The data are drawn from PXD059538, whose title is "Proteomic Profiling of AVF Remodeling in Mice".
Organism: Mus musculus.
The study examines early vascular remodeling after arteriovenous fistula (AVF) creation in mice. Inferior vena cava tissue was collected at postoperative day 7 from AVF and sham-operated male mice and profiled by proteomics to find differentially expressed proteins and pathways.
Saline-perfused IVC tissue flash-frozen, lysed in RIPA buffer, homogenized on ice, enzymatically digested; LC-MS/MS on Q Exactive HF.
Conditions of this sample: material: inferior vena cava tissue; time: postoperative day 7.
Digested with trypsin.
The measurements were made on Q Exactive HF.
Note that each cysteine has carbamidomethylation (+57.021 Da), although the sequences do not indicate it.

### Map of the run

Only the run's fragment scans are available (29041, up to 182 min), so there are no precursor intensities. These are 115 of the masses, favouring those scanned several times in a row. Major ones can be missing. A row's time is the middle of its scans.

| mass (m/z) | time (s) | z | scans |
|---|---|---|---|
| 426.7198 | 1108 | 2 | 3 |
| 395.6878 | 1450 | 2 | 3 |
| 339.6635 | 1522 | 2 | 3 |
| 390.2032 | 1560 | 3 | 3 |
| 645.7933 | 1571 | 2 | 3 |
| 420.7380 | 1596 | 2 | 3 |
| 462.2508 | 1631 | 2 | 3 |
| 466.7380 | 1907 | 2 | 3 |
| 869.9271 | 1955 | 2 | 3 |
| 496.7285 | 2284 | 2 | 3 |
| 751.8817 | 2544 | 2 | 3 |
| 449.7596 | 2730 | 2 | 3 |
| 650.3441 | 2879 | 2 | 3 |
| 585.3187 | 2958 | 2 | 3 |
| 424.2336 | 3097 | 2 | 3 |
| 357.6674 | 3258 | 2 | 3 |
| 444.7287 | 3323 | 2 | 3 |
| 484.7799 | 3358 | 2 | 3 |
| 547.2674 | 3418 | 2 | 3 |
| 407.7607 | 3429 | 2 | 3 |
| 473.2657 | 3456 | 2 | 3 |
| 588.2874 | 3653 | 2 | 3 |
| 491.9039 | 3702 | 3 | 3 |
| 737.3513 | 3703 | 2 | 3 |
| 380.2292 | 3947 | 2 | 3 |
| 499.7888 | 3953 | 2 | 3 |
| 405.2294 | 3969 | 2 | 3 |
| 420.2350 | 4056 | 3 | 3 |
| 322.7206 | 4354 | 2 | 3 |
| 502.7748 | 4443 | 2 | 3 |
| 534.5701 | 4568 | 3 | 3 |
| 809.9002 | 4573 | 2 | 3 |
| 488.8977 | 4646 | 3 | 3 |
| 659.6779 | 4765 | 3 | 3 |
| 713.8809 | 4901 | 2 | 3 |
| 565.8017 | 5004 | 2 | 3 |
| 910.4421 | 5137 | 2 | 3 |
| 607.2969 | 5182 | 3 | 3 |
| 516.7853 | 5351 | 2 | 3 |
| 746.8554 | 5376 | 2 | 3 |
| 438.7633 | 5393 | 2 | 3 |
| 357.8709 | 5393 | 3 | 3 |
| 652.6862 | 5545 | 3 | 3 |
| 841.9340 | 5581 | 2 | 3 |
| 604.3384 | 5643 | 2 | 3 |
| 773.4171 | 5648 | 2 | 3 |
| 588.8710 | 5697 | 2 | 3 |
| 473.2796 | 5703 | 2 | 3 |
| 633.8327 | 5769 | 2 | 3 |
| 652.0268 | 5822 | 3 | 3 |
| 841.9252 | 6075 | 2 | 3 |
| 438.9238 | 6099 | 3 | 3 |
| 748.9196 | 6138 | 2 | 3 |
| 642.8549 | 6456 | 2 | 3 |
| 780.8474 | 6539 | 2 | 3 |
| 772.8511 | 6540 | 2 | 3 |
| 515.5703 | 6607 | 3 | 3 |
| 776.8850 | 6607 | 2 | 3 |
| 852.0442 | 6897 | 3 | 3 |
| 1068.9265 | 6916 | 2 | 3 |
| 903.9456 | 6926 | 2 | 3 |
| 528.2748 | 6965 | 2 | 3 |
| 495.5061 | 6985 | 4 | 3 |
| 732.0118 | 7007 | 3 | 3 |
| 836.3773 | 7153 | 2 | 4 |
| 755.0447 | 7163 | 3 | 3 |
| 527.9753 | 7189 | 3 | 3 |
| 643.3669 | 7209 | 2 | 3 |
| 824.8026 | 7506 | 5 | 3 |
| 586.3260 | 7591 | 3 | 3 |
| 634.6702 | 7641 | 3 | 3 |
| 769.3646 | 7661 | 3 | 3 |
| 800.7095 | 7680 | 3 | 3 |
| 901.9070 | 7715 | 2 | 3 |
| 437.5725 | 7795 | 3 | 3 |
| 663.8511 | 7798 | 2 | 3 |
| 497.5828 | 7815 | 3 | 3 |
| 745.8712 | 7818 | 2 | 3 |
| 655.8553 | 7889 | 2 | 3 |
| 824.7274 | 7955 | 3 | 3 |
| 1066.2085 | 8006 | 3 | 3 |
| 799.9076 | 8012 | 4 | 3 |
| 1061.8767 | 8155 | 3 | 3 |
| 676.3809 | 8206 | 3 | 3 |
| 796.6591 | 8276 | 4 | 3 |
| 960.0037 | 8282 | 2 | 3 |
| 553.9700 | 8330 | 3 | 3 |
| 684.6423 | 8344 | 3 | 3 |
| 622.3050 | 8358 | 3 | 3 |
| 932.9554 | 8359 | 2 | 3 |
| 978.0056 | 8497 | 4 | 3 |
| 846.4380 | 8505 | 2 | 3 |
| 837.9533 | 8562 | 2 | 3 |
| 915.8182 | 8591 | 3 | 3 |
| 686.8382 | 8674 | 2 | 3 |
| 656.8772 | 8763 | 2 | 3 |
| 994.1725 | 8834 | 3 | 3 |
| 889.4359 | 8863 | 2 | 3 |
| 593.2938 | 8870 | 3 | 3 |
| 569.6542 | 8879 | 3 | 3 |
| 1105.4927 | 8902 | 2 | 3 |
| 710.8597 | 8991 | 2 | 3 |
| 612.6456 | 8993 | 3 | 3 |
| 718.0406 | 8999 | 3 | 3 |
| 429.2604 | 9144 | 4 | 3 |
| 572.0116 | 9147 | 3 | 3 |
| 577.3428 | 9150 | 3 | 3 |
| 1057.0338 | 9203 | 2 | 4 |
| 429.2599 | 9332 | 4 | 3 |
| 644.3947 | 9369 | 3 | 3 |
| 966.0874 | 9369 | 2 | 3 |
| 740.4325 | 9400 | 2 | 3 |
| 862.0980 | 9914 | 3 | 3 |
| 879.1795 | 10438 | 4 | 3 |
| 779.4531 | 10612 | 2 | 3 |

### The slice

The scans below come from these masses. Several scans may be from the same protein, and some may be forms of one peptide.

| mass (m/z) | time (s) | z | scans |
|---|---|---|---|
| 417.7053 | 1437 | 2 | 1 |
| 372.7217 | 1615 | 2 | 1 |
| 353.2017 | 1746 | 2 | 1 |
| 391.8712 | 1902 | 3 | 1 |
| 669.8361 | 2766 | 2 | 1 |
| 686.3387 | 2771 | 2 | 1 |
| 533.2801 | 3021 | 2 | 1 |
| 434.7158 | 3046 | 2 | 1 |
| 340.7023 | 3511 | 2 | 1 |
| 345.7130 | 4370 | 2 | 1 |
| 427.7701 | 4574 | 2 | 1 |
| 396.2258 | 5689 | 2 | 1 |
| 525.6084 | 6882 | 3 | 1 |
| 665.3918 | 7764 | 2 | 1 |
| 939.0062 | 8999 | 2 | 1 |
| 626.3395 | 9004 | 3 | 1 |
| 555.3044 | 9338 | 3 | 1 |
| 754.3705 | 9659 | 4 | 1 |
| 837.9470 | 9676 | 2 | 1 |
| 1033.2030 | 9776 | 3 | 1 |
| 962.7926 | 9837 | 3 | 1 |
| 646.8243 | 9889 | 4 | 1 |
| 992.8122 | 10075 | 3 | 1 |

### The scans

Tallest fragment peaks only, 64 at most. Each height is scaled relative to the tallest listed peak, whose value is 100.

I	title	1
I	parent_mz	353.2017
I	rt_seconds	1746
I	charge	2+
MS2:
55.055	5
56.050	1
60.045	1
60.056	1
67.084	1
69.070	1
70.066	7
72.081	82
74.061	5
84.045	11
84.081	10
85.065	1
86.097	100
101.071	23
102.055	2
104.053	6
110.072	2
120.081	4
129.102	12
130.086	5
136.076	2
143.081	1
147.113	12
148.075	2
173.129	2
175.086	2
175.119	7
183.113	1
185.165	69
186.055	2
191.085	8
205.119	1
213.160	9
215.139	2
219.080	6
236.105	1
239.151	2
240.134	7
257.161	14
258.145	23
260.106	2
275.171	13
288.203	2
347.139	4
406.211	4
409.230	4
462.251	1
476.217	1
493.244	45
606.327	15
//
Matched peaks: none
Candidates, best first: no confident match

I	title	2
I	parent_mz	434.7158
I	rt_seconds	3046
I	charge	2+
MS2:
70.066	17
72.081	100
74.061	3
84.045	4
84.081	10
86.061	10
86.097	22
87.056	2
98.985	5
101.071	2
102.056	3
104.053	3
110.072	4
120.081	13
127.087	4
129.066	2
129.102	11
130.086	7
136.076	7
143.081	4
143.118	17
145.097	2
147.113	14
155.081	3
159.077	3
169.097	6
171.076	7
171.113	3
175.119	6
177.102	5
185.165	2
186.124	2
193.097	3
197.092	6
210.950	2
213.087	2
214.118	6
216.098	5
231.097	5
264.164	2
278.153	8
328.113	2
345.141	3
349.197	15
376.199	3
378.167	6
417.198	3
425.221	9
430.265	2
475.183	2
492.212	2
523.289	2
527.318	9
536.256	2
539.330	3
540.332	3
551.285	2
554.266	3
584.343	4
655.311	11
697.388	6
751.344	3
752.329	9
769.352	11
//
Matched peaks:
imm V 72.081
imm T 74.061
imm E-H2O 84.045
imm K-NH3 84.081
imm N 87.056
imm E 102.056
imm M 104.053
imm F 120.081
y1-H2O 129.102
y1-NH3 130.086
y1 147.113
a2 186.124
b2-NH3 197.092
TE-H2O internal 213.087
b2 214.118
NT internal 216.098
TE internal 231.097
y2 278.153
NTE internal 345.141
TEF internal 378.167
y3 425.221
NTEF internal 492.212
y4-H2O 536.256
y4 554.266
y5 655.311
y6-H2O 751.344
y6-NH3 752.329
y6 769.352
Candidates, best first:
#1 VNTEFMK 99%
Source protein: Tripeptidyl-peptidase 1 (Tpp1, O89023)

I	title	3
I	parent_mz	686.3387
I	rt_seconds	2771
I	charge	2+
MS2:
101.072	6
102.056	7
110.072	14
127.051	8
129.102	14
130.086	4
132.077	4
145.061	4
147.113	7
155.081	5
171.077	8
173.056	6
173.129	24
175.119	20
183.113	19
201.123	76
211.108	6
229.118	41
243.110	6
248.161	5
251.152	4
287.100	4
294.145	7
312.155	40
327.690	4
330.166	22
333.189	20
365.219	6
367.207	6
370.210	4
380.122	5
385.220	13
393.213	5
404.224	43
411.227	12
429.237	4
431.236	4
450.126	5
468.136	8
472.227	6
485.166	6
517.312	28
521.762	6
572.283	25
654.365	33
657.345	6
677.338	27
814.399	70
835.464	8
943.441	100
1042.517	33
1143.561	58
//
Matched peaks:
a1 102.056
imm H 110.072
y1 175.119
a2 201.123
b2-H2O 211.108
b2 229.118
HI internal 251.152
b3-H2O 312.155
y6^2 327.690
b3 330.166
y3 333.189
y4 404.224
b4-H2O 411.227
b4 429.237
y8^2 472.227
y5 517.312
y9^2 521.762
y10^2 572.283
y6 654.365
p-H2O^2 677.338
y7 814.399
y8 943.441
y9 1042.517
y10 1143.561
Candidates, best first:
#1 EVTVECHIAGTR 99%
Source protein: Sodium/potassium-transporting ATPase subunit beta-3 (Atp1b3, P97370)

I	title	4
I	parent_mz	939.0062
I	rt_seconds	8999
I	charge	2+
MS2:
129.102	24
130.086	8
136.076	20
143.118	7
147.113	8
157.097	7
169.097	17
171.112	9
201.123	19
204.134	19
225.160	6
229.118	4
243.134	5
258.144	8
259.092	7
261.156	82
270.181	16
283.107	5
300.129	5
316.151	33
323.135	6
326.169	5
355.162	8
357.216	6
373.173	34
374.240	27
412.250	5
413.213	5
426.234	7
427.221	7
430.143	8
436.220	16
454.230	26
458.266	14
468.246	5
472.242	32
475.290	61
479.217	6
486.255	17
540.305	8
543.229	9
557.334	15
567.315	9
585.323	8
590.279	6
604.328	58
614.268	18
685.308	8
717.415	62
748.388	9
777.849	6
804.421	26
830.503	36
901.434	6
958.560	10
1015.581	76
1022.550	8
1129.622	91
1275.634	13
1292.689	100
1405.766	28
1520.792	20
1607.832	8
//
Matched peaks:
a2 129.102
y1-NH3 130.086
imm Y 136.076
GL-CO internal 143.118
y1 147.113
b2 157.097
GL internal 171.112
LS internal 201.123
y2 204.134
DL internal 229.118
LE internal 243.134
GLS internal 258.144
y3 261.156
b3 270.181
NGQ internal 300.129
LSD internal 316.151
b4 357.216
GLSD internal 373.173
y4 374.240
NGQI internal 413.213
b5-H2O 454.230
y5-NH3 458.266
b5 472.242
y5 475.290
SDLY internal 479.217
a6 557.334
b6-H2O 567.315
b6 585.323
y6 604.328
y7 717.415
b7 748.388
y15^2 804.421
y8 830.503
b9-H2O 901.434
y9 958.560
y10 1015.581
y11 1129.622
y12 1292.689
y13 1405.766
y14 1520.792
y15 1607.832
Candidates, best first:
#1 VGLSDLYNGQILETIGGK 99%
Source protein: Periostin (Postn, Q62009)

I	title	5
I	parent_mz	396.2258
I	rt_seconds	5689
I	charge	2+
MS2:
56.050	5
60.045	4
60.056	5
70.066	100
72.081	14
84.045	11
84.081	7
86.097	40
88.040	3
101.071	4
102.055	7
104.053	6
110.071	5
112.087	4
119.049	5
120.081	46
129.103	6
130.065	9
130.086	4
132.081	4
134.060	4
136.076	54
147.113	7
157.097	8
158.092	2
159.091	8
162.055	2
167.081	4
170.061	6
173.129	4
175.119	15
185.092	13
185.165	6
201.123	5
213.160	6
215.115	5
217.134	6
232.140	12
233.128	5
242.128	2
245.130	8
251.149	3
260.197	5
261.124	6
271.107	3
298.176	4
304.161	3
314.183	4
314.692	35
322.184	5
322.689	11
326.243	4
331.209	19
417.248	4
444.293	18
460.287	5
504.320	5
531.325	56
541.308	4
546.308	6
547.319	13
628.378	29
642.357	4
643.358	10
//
Matched peaks:
imm S 60.045
imm V 72.081
imm L/I 86.097
imm M 104.053
imm R-NH3 112.087
y1-NH3 158.092
y1 175.119
y2-NH3 215.115
y2 232.140
b2 261.124
y3-NH3 314.183
y3 331.209
y4 444.293
y5 531.325
Candidates, best first:
#1 M[+15.9949]LSLVGR 99%
Source protein: ATP synthase F(1) complex catalytic subunit beta, mitochondrial (Atp5f1b, P56480)

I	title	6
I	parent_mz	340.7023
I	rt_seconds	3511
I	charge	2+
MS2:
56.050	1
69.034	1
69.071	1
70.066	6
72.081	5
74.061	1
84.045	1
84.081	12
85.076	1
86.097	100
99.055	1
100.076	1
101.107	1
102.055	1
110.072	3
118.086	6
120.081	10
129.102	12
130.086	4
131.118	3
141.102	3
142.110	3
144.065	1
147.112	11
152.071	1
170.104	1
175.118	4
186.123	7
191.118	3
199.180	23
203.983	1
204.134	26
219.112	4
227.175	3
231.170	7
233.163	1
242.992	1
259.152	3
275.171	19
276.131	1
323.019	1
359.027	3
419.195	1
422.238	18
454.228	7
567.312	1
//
Matched peaks: none
Candidates, best first: no confident match

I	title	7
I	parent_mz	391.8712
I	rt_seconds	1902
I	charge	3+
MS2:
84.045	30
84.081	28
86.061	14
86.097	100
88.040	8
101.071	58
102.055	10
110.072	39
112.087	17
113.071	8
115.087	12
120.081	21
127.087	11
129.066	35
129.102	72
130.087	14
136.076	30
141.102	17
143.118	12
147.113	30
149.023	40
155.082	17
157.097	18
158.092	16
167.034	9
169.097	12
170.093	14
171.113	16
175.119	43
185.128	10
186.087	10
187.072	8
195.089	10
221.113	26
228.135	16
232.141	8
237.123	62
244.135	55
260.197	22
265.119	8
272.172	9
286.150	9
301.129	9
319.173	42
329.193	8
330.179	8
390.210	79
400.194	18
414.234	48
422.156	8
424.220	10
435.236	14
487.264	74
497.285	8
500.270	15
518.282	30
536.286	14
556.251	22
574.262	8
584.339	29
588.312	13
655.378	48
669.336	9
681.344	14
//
Matched peaks:
imm L/I 86.097
imm H 110.072
imm R-NH3 112.087
imm Y 136.076
y1-NH3 158.092
y1 175.119
y2 232.141
y5^2 244.135
y3 319.173
y4 390.210
b3 400.194
y5 487.264
b5-H2O 556.251
b5 574.262
b6-H2O 669.336
Candidates, best first:
#1 VYHSSLPASGR 99%
Source protein: Tapasin (Tapbp, Q9R233)

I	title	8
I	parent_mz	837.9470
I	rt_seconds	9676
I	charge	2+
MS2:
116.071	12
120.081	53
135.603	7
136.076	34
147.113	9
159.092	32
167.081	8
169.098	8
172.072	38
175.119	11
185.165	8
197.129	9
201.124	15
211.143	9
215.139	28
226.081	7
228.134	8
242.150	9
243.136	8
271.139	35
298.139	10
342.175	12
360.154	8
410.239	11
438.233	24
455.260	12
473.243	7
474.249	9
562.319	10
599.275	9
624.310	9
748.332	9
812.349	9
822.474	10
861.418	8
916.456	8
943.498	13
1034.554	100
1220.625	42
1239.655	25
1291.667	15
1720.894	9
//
Matched peaks:
imm F 120.081
y1 147.113
imm W 159.092
b2 172.072
IT-H2O internal 197.129
LS internal 201.124
IT internal 215.139
b3 271.139
PDF internal 360.154
b5-NH3 438.233
b5 455.260
PDFL internal 473.243
y6 562.319
b6-NH3 624.310
y8 822.474
y10 1034.554
y11 1220.625
y12 1291.667
Candidates, best first:
#1 GNVLAWPDFLSGITGK 99%
Source protein: Sushi, von Willebrand factor type A, EGF and pentraxin domain-containing protein 1 (Svep1, A2AVA0)

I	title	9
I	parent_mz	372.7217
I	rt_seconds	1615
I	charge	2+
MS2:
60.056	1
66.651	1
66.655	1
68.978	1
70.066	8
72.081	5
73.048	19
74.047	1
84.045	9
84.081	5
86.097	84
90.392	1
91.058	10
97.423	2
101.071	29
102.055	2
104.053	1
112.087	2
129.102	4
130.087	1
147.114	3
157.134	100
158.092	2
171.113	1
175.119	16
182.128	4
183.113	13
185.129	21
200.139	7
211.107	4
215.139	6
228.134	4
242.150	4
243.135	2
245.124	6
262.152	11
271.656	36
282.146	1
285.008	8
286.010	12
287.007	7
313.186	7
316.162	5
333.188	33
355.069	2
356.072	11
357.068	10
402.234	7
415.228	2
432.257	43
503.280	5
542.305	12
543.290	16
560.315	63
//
Matched peaks:
imm V 72.081
imm Q-NH3 84.045
imm L/I 86.097
imm Q 101.071
imm R-NH3 112.087
a2 157.134
y1-NH3 158.092
VA internal 171.113
y1 175.119
b2 185.129
QV-CO internal 200.139
QV internal 228.134
IQ internal 242.150
y2-NH3 245.124
y2 262.152
y5-H2O^2 271.656
b3 313.186
y3-NH3 316.162
y3 333.188
y4-NH3 415.228
y4 432.257
y5-H2O 542.305
y5-NH3 543.290
y5 560.315
Candidates, best first:
#1 AIQVASR 95%
Source protein: Pleckstrin (Plek, Q9JHK5)

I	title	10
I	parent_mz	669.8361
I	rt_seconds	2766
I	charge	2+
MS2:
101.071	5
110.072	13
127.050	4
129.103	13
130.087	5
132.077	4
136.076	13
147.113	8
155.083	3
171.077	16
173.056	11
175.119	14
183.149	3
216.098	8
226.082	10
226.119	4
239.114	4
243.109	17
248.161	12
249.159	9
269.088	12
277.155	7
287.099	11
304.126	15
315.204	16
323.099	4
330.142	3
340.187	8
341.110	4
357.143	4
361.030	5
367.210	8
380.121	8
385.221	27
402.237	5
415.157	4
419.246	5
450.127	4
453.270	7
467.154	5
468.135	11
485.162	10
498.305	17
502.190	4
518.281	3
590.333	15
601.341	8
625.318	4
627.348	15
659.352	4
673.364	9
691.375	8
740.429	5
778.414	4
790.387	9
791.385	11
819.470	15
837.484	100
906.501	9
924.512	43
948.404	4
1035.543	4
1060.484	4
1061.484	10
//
Matched peaks:
imm Q 101.071
imm H 110.072
y1-H2O 129.103
y1-NH3 130.087
y1 147.113
b2 173.056
QS internal 216.098
HT internal 239.114
NQ internal 243.109
y2 248.161
b3-H2O 269.088
b3 287.099
NQS internal 330.142
PIE internal 340.187
y3-H2O 367.210
y3 385.221
b4 415.157
y7^2 419.246
PIEL internal 453.270
b5-NH3 485.162
y4 498.305
b5 502.190
y9-NH3^2 518.281
PIELH internal 590.333
y5 627.348
PIELHT internal 691.375
y6 740.429
y7-H2O 819.470
y7 837.484
y8-H2O 906.501
y8 924.512
y9-NH3 1035.543
Candidates, best first:
#1 GDNQSPIELHTK 99%
Source protein: Carbonic anhydrase 3 (Ca3, P16015)

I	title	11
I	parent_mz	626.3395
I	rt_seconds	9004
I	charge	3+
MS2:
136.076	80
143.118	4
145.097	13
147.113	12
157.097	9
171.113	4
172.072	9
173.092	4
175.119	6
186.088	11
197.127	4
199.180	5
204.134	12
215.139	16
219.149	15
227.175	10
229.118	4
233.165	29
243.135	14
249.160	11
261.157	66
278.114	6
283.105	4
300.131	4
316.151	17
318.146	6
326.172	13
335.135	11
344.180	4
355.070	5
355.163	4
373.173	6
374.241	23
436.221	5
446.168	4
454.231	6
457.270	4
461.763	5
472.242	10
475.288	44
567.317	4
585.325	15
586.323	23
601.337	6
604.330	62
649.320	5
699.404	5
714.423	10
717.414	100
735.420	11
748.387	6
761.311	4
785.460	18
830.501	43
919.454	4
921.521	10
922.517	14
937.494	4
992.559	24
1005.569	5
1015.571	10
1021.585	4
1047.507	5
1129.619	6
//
Same neutral mass as scan 4, in a different charge state and at about the same time. Shared peaks include that scan's y3, y4, y5, y6, y7, y8, y10 and y11.
Matched peaks:
imm Y 136.076
GL-CO internal 143.118
y1 147.113
b2 157.097
GL internal 171.113
NG internal 172.072
GQ internal 186.088
TI-H2O internal 197.127
IL-CO internal 199.180
y2 204.134
TI internal 215.139
IL internal 227.175
DL internal 229.118
LE internal 243.135
y3 261.157
YN internal 278.114
NGQ internal 300.131
LSD internal 316.151
LET-H2O internal 326.172
YNG internal 335.135
LET internal 344.180
GLSD internal 373.173
y4 374.241
b5-H2O 454.231
ILET internal 457.270
b5 472.242
y5 475.288
b6-H2O 567.317
b6 585.325
y6-H2O 586.323
y6 604.330
y7-H2O 699.404
y7 717.414
b7 748.387
y8 830.501
b9 919.454
y10 1015.571
b10 1047.507
y11 1129.619
Candidates, best first:
#1 VGLSDLYNGQILETIGGK 99%
Source protein: Periostin (Postn, Q62009)

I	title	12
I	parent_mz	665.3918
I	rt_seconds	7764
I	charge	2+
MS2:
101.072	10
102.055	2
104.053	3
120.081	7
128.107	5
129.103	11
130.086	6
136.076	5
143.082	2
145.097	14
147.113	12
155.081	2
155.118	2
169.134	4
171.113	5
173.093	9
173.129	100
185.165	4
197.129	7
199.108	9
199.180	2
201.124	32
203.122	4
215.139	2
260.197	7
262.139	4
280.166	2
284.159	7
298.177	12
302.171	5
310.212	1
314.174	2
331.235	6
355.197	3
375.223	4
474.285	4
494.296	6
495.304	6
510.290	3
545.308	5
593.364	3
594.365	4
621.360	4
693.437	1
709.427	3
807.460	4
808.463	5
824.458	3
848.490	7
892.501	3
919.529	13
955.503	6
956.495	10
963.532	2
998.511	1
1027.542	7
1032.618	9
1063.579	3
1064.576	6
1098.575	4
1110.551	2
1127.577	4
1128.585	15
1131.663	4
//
Matched peaks:
imm F 120.081
y1-H2O 129.103
y1-NH3 130.086
y1 147.113
a2 171.113
b2 199.108
y2 262.139
b3-H2O 280.166
b3 298.177
PVI internal 310.212
y3 375.223
y4 474.285
y5 621.360
b8 709.427
y8 848.490
y9 919.529
y10 1032.618
y11 1131.663
Candidates, best first:
#1 TPVIAGGIFVIDK 99%
Source protein: Polypeptide N-acetylgalactosaminyltransferase 16 (Galnt16, Q9JJ61)
Probably co-isolated: TVTAM[+15.9949]DVVYALK (2+), giving b2 201.124, y2 260.197, b3 302.171, y3 331.235, y4 494.296, y5 593.364, y7 807.460

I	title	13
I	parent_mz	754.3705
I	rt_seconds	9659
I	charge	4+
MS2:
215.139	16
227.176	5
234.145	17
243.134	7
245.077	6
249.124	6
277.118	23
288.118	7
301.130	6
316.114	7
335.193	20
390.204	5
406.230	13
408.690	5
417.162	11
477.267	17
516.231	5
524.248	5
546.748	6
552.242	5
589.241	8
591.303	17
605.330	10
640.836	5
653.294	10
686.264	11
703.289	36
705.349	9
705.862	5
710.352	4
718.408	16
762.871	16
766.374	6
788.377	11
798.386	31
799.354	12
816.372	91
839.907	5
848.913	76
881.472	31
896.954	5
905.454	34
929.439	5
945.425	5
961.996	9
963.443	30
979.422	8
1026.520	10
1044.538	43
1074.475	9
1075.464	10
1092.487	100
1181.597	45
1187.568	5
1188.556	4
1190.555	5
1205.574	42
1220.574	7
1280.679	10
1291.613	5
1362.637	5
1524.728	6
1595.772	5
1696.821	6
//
Matched peaks:
IT internal 215.139
II internal 227.176
y2 234.145
EI internal 243.134
DE internal 245.077
FE-CO internal 249.124
FE internal 277.118
TAD internal 288.118
HY internal 301.130
ADE internal 316.114
y3 335.193
LFE internal 390.204
y4 406.230
b7^2 408.690
TADE internal 417.162
y5 477.267
b9^2 546.748
b5 589.241
y10^2 591.303
y6 605.330
y11^2 640.836
b6-NH3 686.264
b6 703.289
b12^2 710.352
y7 718.408
y13^2 762.871
a7 788.377
y14^2 798.386
b7-NH3 799.354
b7 816.372
y15-H2O^2 839.907
y15^2 848.913
y8 881.472
y16^2 905.454
b8-H2O 945.425
y17^2 961.996
b8 963.443
y18^2 1026.520
y9 1044.538
b9-H2O 1074.475
b9-NH3 1075.464
b9 1092.487
y10 1181.597
b10-H2O 1187.568
b10 1205.574
y13 1524.728
y14 1595.772
y15 1696.821
Candidates, best first:
#1 KSDEENLFEIITADEVHYYLQAATSK 99%
Source protein: Pleckstrin (Plek, Q9JHK5)

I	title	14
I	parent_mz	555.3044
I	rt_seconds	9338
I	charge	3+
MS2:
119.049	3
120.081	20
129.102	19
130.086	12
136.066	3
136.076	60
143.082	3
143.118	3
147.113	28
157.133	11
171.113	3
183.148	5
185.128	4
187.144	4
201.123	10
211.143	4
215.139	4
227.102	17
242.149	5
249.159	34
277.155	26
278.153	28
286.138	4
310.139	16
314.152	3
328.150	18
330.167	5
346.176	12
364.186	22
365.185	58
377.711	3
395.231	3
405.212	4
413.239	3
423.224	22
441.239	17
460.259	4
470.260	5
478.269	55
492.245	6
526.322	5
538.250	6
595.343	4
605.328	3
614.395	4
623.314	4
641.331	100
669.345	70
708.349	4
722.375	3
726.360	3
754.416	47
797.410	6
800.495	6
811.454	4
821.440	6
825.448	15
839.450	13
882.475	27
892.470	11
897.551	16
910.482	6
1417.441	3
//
Matched peaks:
y1-H2O 129.102
y1-NH3 130.086
imm Y 136.076
LG-CO internal 143.118
y1 147.113
AL-CO internal 157.133
LG internal 171.113
a2 183.148
AL internal 185.128
TI-CO internal 187.144
LS internal 201.123
b2 211.143
TI internal 215.139
PE internal 227.102
LGA internal 242.149
LY-CO internal 249.159
LY internal 277.155
y2 278.153
DLG internal 286.138
PET-H2O internal 310.139
PET internal 328.150
TID internal 330.167
YLS-H2O internal 346.176
YLS internal 364.186
y3 365.185
y6^2 377.711
GALY internal 405.212
b4-H2O 423.224
y4-H2O 460.259
y4 478.269
y5 641.331
b6 669.345
y6 754.416
a8 811.454
b8-H2O 821.440
y7 825.448
b8 839.450
y8 882.475
b9-H2O 892.470
b9 910.482
Candidates, best first:
#1 LPETIDLGALYLSMK 99%
Source protein: Pleckstrin (Plek, Q9JHK5)

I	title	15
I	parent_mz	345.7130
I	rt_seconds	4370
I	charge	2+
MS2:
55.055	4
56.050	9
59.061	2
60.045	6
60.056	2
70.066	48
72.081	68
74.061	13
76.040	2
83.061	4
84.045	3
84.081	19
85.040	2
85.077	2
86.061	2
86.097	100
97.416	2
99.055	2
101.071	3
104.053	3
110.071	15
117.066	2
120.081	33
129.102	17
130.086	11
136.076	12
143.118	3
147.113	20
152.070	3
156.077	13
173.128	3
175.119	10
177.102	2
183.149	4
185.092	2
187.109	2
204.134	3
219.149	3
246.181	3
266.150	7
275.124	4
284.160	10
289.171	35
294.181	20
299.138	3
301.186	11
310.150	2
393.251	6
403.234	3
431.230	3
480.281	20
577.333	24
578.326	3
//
Matched peaks: none
Candidates, best first: unassigned

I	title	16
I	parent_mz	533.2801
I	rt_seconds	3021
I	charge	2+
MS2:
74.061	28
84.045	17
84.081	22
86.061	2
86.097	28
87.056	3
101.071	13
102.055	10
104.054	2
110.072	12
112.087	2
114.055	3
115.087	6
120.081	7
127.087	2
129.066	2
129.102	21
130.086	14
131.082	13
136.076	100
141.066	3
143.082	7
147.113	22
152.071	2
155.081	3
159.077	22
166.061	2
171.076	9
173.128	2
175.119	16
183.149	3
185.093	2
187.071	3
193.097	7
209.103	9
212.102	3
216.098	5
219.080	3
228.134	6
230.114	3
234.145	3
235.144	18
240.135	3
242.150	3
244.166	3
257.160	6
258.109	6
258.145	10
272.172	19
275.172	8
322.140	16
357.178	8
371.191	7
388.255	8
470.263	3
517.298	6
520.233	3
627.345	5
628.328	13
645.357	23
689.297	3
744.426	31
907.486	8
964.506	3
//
Matched peaks:
a1 74.061
imm E-H2O 84.045
imm K-NH3 84.081
imm L/I 86.097
imm Q 101.071
imm E 102.055
y1-H2O 129.102
y1-NH3 130.086
a2 131.082
imm Y 136.076
b2-H2O 141.066
y1 147.113
b2 159.077
VQ internal 228.134
QE-CO internal 230.114
LQ internal 242.150
y2-H2O 257.160
QE internal 258.109
y2-NH3 258.145
y2 275.172
b3 322.140
VQE internal 357.178
QEL internal 371.191
y3 388.255
VQEL internal 470.263
y4 517.298
y5-H2O 627.345
y5-NH3 628.328
y5 645.357
y6 744.426
y7 907.486
y8 964.506
Candidates, best first:
#1 TGYVQELQK 99%
Source protein: Follistatin-related protein 1 (Fstl1, Q62356)

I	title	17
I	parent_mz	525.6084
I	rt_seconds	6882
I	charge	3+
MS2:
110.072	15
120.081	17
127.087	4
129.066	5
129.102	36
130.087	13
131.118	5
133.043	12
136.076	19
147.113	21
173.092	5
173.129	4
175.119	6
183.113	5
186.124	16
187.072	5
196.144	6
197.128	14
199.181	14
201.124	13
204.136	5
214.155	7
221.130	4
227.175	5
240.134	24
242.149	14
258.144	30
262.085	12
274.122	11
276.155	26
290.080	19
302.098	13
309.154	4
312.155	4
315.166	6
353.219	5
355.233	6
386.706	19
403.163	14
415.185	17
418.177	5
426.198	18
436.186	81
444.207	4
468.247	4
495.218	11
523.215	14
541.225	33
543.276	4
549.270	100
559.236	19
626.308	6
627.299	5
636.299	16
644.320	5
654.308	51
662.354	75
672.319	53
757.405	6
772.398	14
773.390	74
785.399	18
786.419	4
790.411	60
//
Matched peaks:
y1-H2O 129.102
y1-NH3 130.087
imm C(cam) 133.043
y1 147.113
KG internal 186.124
GE internal 187.072
LI-CO internal 199.181
IQ-CO internal 214.155
LI internal 227.175
b2-H2O 240.134
IQ internal 242.149
b2 258.144
CE-CO internal 262.085
LC internal 274.122
y2 276.155
CE internal 290.080
GED internal 302.098
b3 315.166
LIQ internal 355.233
y6-H2O^2 386.706
LCE internal 403.163
GEDL internal 415.185
y3-H2O 418.177
b4-H2O 426.198
y3 436.186
b4 444.207
b5-H2O 541.225
y4 549.270
b5 559.236
a6 644.320
b6-H2O 654.308
y5 662.354
b6 672.319
a7 757.405
y6-H2O 772.398
y6-NH3 773.390
b7 785.399
y6 790.411
Candidates, best first:
#1 EKGEDLIQILCEK 99%
Source protein: Hematopoietic progenitor cell antigen CD34 (Cd34, Q64314)

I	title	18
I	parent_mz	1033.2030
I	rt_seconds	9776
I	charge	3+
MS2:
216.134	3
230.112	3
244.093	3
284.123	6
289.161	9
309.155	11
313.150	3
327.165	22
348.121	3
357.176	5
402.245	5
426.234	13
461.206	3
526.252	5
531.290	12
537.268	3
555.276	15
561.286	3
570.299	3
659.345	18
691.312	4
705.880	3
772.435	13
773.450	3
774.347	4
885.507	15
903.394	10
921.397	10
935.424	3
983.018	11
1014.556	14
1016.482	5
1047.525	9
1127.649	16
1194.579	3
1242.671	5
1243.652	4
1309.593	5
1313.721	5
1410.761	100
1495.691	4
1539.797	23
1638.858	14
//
Matched peaks:
TQ internal 230.112
PAD internal 284.123
y2 289.161
PTQ-H2O internal 309.155
PTQ internal 327.165
MSE internal 348.121
QVE internal 357.176
y3 402.245
VPTQ internal 426.234
SEML internal 461.206
PADLE internal 526.252
y4 531.290
PTQVE internal 555.276
y5 659.345
b6 691.312
y12^2 705.880
y6 772.435
b7-H2O 774.347
y7 885.507
b8-H2O 903.394
b8 921.397
y17^2 983.018
y8 1014.556
b9-H2O 1016.482
y9 1127.649
y10 1242.671
y11 1313.721
y12 1410.761
y13 1539.797
y14 1638.858
Candidates, best first:
#1 VMSEMLTELVPTQVEPADLELLQELNR 99%
Source protein: Target of Myb1 membrane trafficking protein (Tom1, O88746)

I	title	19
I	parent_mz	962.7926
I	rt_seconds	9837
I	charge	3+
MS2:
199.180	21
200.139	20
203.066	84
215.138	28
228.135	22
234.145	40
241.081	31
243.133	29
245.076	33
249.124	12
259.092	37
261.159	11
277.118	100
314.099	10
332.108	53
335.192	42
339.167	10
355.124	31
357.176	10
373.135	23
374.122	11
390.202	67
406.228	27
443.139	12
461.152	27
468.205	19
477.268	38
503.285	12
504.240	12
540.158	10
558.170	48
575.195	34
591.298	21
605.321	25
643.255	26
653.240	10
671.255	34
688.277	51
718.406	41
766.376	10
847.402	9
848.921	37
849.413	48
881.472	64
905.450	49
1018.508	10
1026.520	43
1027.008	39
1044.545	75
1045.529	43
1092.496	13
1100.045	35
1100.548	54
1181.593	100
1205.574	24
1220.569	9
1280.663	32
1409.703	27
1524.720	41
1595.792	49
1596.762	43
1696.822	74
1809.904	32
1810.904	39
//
Relative to scan 13, the neutral mass is about 128.10 Da lighter. Recurring here: scan 13's y10, y10^2, y13, y14, y15, y15^2, y16^2 and y18^2. Moved by the same mass: scan 13's b5 to 461.152 (b4 here), b6 to 575.195 (b5 here), b7 to 688.277 (b6 here).
Matched peaks:
NL-CO internal 200.139
b2 203.066
IT internal 215.138
NL internal 228.135
y2 234.145
EE-H2O internal 241.081
EI internal 243.133
DE internal 245.076
FE-CO internal 249.124
EE internal 259.092
LF internal 261.159
FE internal 277.118
b3-H2O 314.099
b3 332.108
y3 335.192
ENL-H2O internal 339.167
EEN-H2O internal 355.124
ENL internal 357.176
EEN internal 373.135
DEE internal 374.122
LFE internal 390.202
y4 406.228
b4-H2O 443.139
b4 461.152
y5 477.268
LFEI internal 503.285
ENLF internal 504.240
b5-NH3 558.170
b5 575.195
y10^2 591.298
y6 605.321
b6-NH3 671.255
b6 688.277
y7 718.406
y15^2 848.921
y8 881.472
y16^2 905.450
y18^2 1026.520
y9 1044.545
y19^2 1100.045
y19^2 isotope 1100.548
y10 1181.593
b20^2 1205.574
y11 1280.663
y12 1409.703
y13 1524.720
y14 1595.792
y15 1696.822
y16 1809.904
y16 isotope 1810.904
Candidates, best first:
#1 SDEENLFEIITADEVHYYLQAATSK 99%
Source protein: Pleckstrin (Plek, Q9JHK5)

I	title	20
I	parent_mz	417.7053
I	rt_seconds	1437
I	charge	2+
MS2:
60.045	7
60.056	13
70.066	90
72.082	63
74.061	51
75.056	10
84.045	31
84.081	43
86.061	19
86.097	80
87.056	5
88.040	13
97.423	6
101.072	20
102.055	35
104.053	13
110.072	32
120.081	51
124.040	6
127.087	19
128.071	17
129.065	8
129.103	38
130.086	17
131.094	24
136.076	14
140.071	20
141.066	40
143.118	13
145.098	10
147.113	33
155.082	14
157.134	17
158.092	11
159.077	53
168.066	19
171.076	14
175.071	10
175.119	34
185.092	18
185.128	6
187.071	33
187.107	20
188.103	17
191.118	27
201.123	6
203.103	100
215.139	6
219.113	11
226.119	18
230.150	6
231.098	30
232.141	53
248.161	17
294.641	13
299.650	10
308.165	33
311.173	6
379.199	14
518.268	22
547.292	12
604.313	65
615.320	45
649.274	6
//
Matched peaks:
imm P 70.066
a1 74.061
imm E-H2O 84.045
imm K-NH3 84.081
imm E 102.055
imm M 104.053
y1-H2O 129.103
y1-NH3 130.086
y1 147.113
a2 203.103
GPA internal 226.119
y2-H2O 230.150
b2 231.098
y2 248.161
y3 379.199
y5 547.292
y6 604.313
Candidates, best first:
#1 TEGPAMTK 99%
Source protein: Periostin (Postn, Q62009)

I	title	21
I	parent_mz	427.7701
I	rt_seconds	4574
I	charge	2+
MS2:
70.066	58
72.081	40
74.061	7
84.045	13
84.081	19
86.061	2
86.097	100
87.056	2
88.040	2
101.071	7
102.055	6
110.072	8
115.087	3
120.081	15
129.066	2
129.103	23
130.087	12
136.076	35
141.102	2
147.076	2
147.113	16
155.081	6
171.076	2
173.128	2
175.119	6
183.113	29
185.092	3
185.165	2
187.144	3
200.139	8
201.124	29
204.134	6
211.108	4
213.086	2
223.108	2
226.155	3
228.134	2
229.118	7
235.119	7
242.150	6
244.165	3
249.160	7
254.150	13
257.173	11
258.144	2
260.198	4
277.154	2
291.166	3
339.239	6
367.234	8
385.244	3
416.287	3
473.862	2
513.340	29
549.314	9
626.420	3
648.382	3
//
Matched peaks:
imm P 70.066
imm V 72.081
imm E-H2O 84.045
imm K-NH3 84.081
imm L/I 86.097
a1 102.055
y1-H2O 129.103
y1-NH3 130.087
y1 147.113
PG internal 155.081
a2 201.124
b2-H2O 211.108
b2 229.118
PGV internal 254.150
y5^2 257.173
y2 260.198
VLPG internal 367.234
y4 416.287
y5 513.340
y6 626.420
Candidates, best first:
#1 EVLPGVIK 95%
Source protein: Polypeptide N-acetylgalactosaminyltransferase 16 (Galnt16, Q9JJ61)

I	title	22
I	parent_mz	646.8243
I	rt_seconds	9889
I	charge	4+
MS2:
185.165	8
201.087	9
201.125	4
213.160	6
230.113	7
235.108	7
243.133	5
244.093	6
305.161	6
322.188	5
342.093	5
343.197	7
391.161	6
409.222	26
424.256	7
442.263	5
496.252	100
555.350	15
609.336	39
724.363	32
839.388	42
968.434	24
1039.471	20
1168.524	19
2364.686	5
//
Matched peaks:
a2 185.165
EA internal 201.087
SI internal 201.125
b2 213.160
TQ internal 230.113
SF internal 235.108
LE internal 243.133
QD internal 244.093
y2-NH3 305.161
y2 322.188
LTQ internal 343.197
QDF internal 391.161
y3 409.222
b4-H2O 424.256
b4 442.263
y4 496.252
b5 555.350
y5 609.336
y6 724.363
y7 839.388
y8 968.434
y9 1039.471
Candidates, best first:
#1 VLTQIGTSIQDFLEAEDDLSSFR 99%
Source protein: Periostin (Postn, Q62009)

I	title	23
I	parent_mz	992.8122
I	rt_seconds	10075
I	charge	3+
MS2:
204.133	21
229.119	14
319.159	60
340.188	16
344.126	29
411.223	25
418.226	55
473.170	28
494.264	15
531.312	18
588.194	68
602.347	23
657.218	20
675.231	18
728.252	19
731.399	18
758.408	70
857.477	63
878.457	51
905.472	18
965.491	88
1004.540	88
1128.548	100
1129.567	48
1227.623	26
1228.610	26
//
Matched peaks:
y2 204.133
y3 319.159
PLE internal 340.188
PMD internal 344.126
PLEA internal 411.223
y4 418.226
PMDE internal 473.170
y5 531.312
PMDED internal 588.194
y6 602.347
y7 731.399
b7 758.408
b8 857.477
y8 878.457
y9 965.491
b9 1004.540
y10 1128.548
y11 1227.623
Candidates, best first:
#1 VPLEATFVFPMDEDSAVYSFEALVDGK 99%
Source protein: von Willebrand factor A domain-containing protein 5A (Vwa5a, Q99KC8)

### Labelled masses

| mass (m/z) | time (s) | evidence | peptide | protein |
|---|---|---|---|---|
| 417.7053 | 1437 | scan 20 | TEGPAMTK | Postn |
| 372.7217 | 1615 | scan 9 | AIQVASR | Plek |
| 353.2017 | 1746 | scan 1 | not assigned | - |
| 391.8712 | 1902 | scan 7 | VYHSSLPASGR | Tapbp |
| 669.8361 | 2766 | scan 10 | GDNQSPIELHTK | Ca3 |
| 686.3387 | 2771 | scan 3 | EVTVECHIAGTR | Atp1b3 |
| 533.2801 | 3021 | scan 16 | TGYVQELQK | Fstl1 |
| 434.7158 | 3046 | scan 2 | VNTEFMK | Tpp1 |
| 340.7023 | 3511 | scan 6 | not assigned | - |
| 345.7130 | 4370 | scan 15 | not assigned | - |
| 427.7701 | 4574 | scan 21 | EVLPGVIK | Galnt16 |
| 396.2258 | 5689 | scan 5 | M[+15.9949]LSLVGR | Atp5f1b |
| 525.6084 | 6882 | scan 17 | EKGEDLIQILCEK | Cd34 |
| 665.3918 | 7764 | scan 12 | TPVIAGGIFVIDK | Galnt16 |
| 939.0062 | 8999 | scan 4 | VGLSDLYNGQILETIGGK | Postn |
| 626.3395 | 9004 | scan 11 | VGLSDLYNGQILETIGGK | Postn |
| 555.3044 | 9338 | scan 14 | LPETIDLGALYLSMK | Plek |
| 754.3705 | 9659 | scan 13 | KSDEENLFEIITADEVHYYLQAATSK | Plek |
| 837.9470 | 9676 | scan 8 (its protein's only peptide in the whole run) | GNVLAWPDFLSGITGK | Svep1 (rests on one peptide) |
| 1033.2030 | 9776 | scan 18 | VMSEMLTELVPTQVEPADLELLQELNR | Tom1 |
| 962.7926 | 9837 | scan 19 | SDEENLFEIITADEVHYYLQAATSK | Plek |
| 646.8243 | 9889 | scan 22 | VLTQIGTSIQDFLEAEDDLSSFR | Postn |
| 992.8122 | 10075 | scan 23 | VPLEATFVFPMDEDSAVYSFEALVDGK | Vwa5a |

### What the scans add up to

- Scans 4, 11, 20 and 22: 3 peptides of Periostin (Postn, Q62009). These scans cover residues 231-253, 440-457 and 697-704 of its 838 residues.
- Scans 9, 13, 14 and 19: 4 peptides of Pleckstrin (Plek, Q9JHK5). These scans cover residues 120-134, 308-333 and 341-347 of its 350 residues.
- Scans 12 and 21: 2 peptides of Polypeptide N-acetylgalactosaminyltransferase 16 (Galnt16, Q9JJ61). These scans cover residues 289-301 and 429-436 of its 558 residues.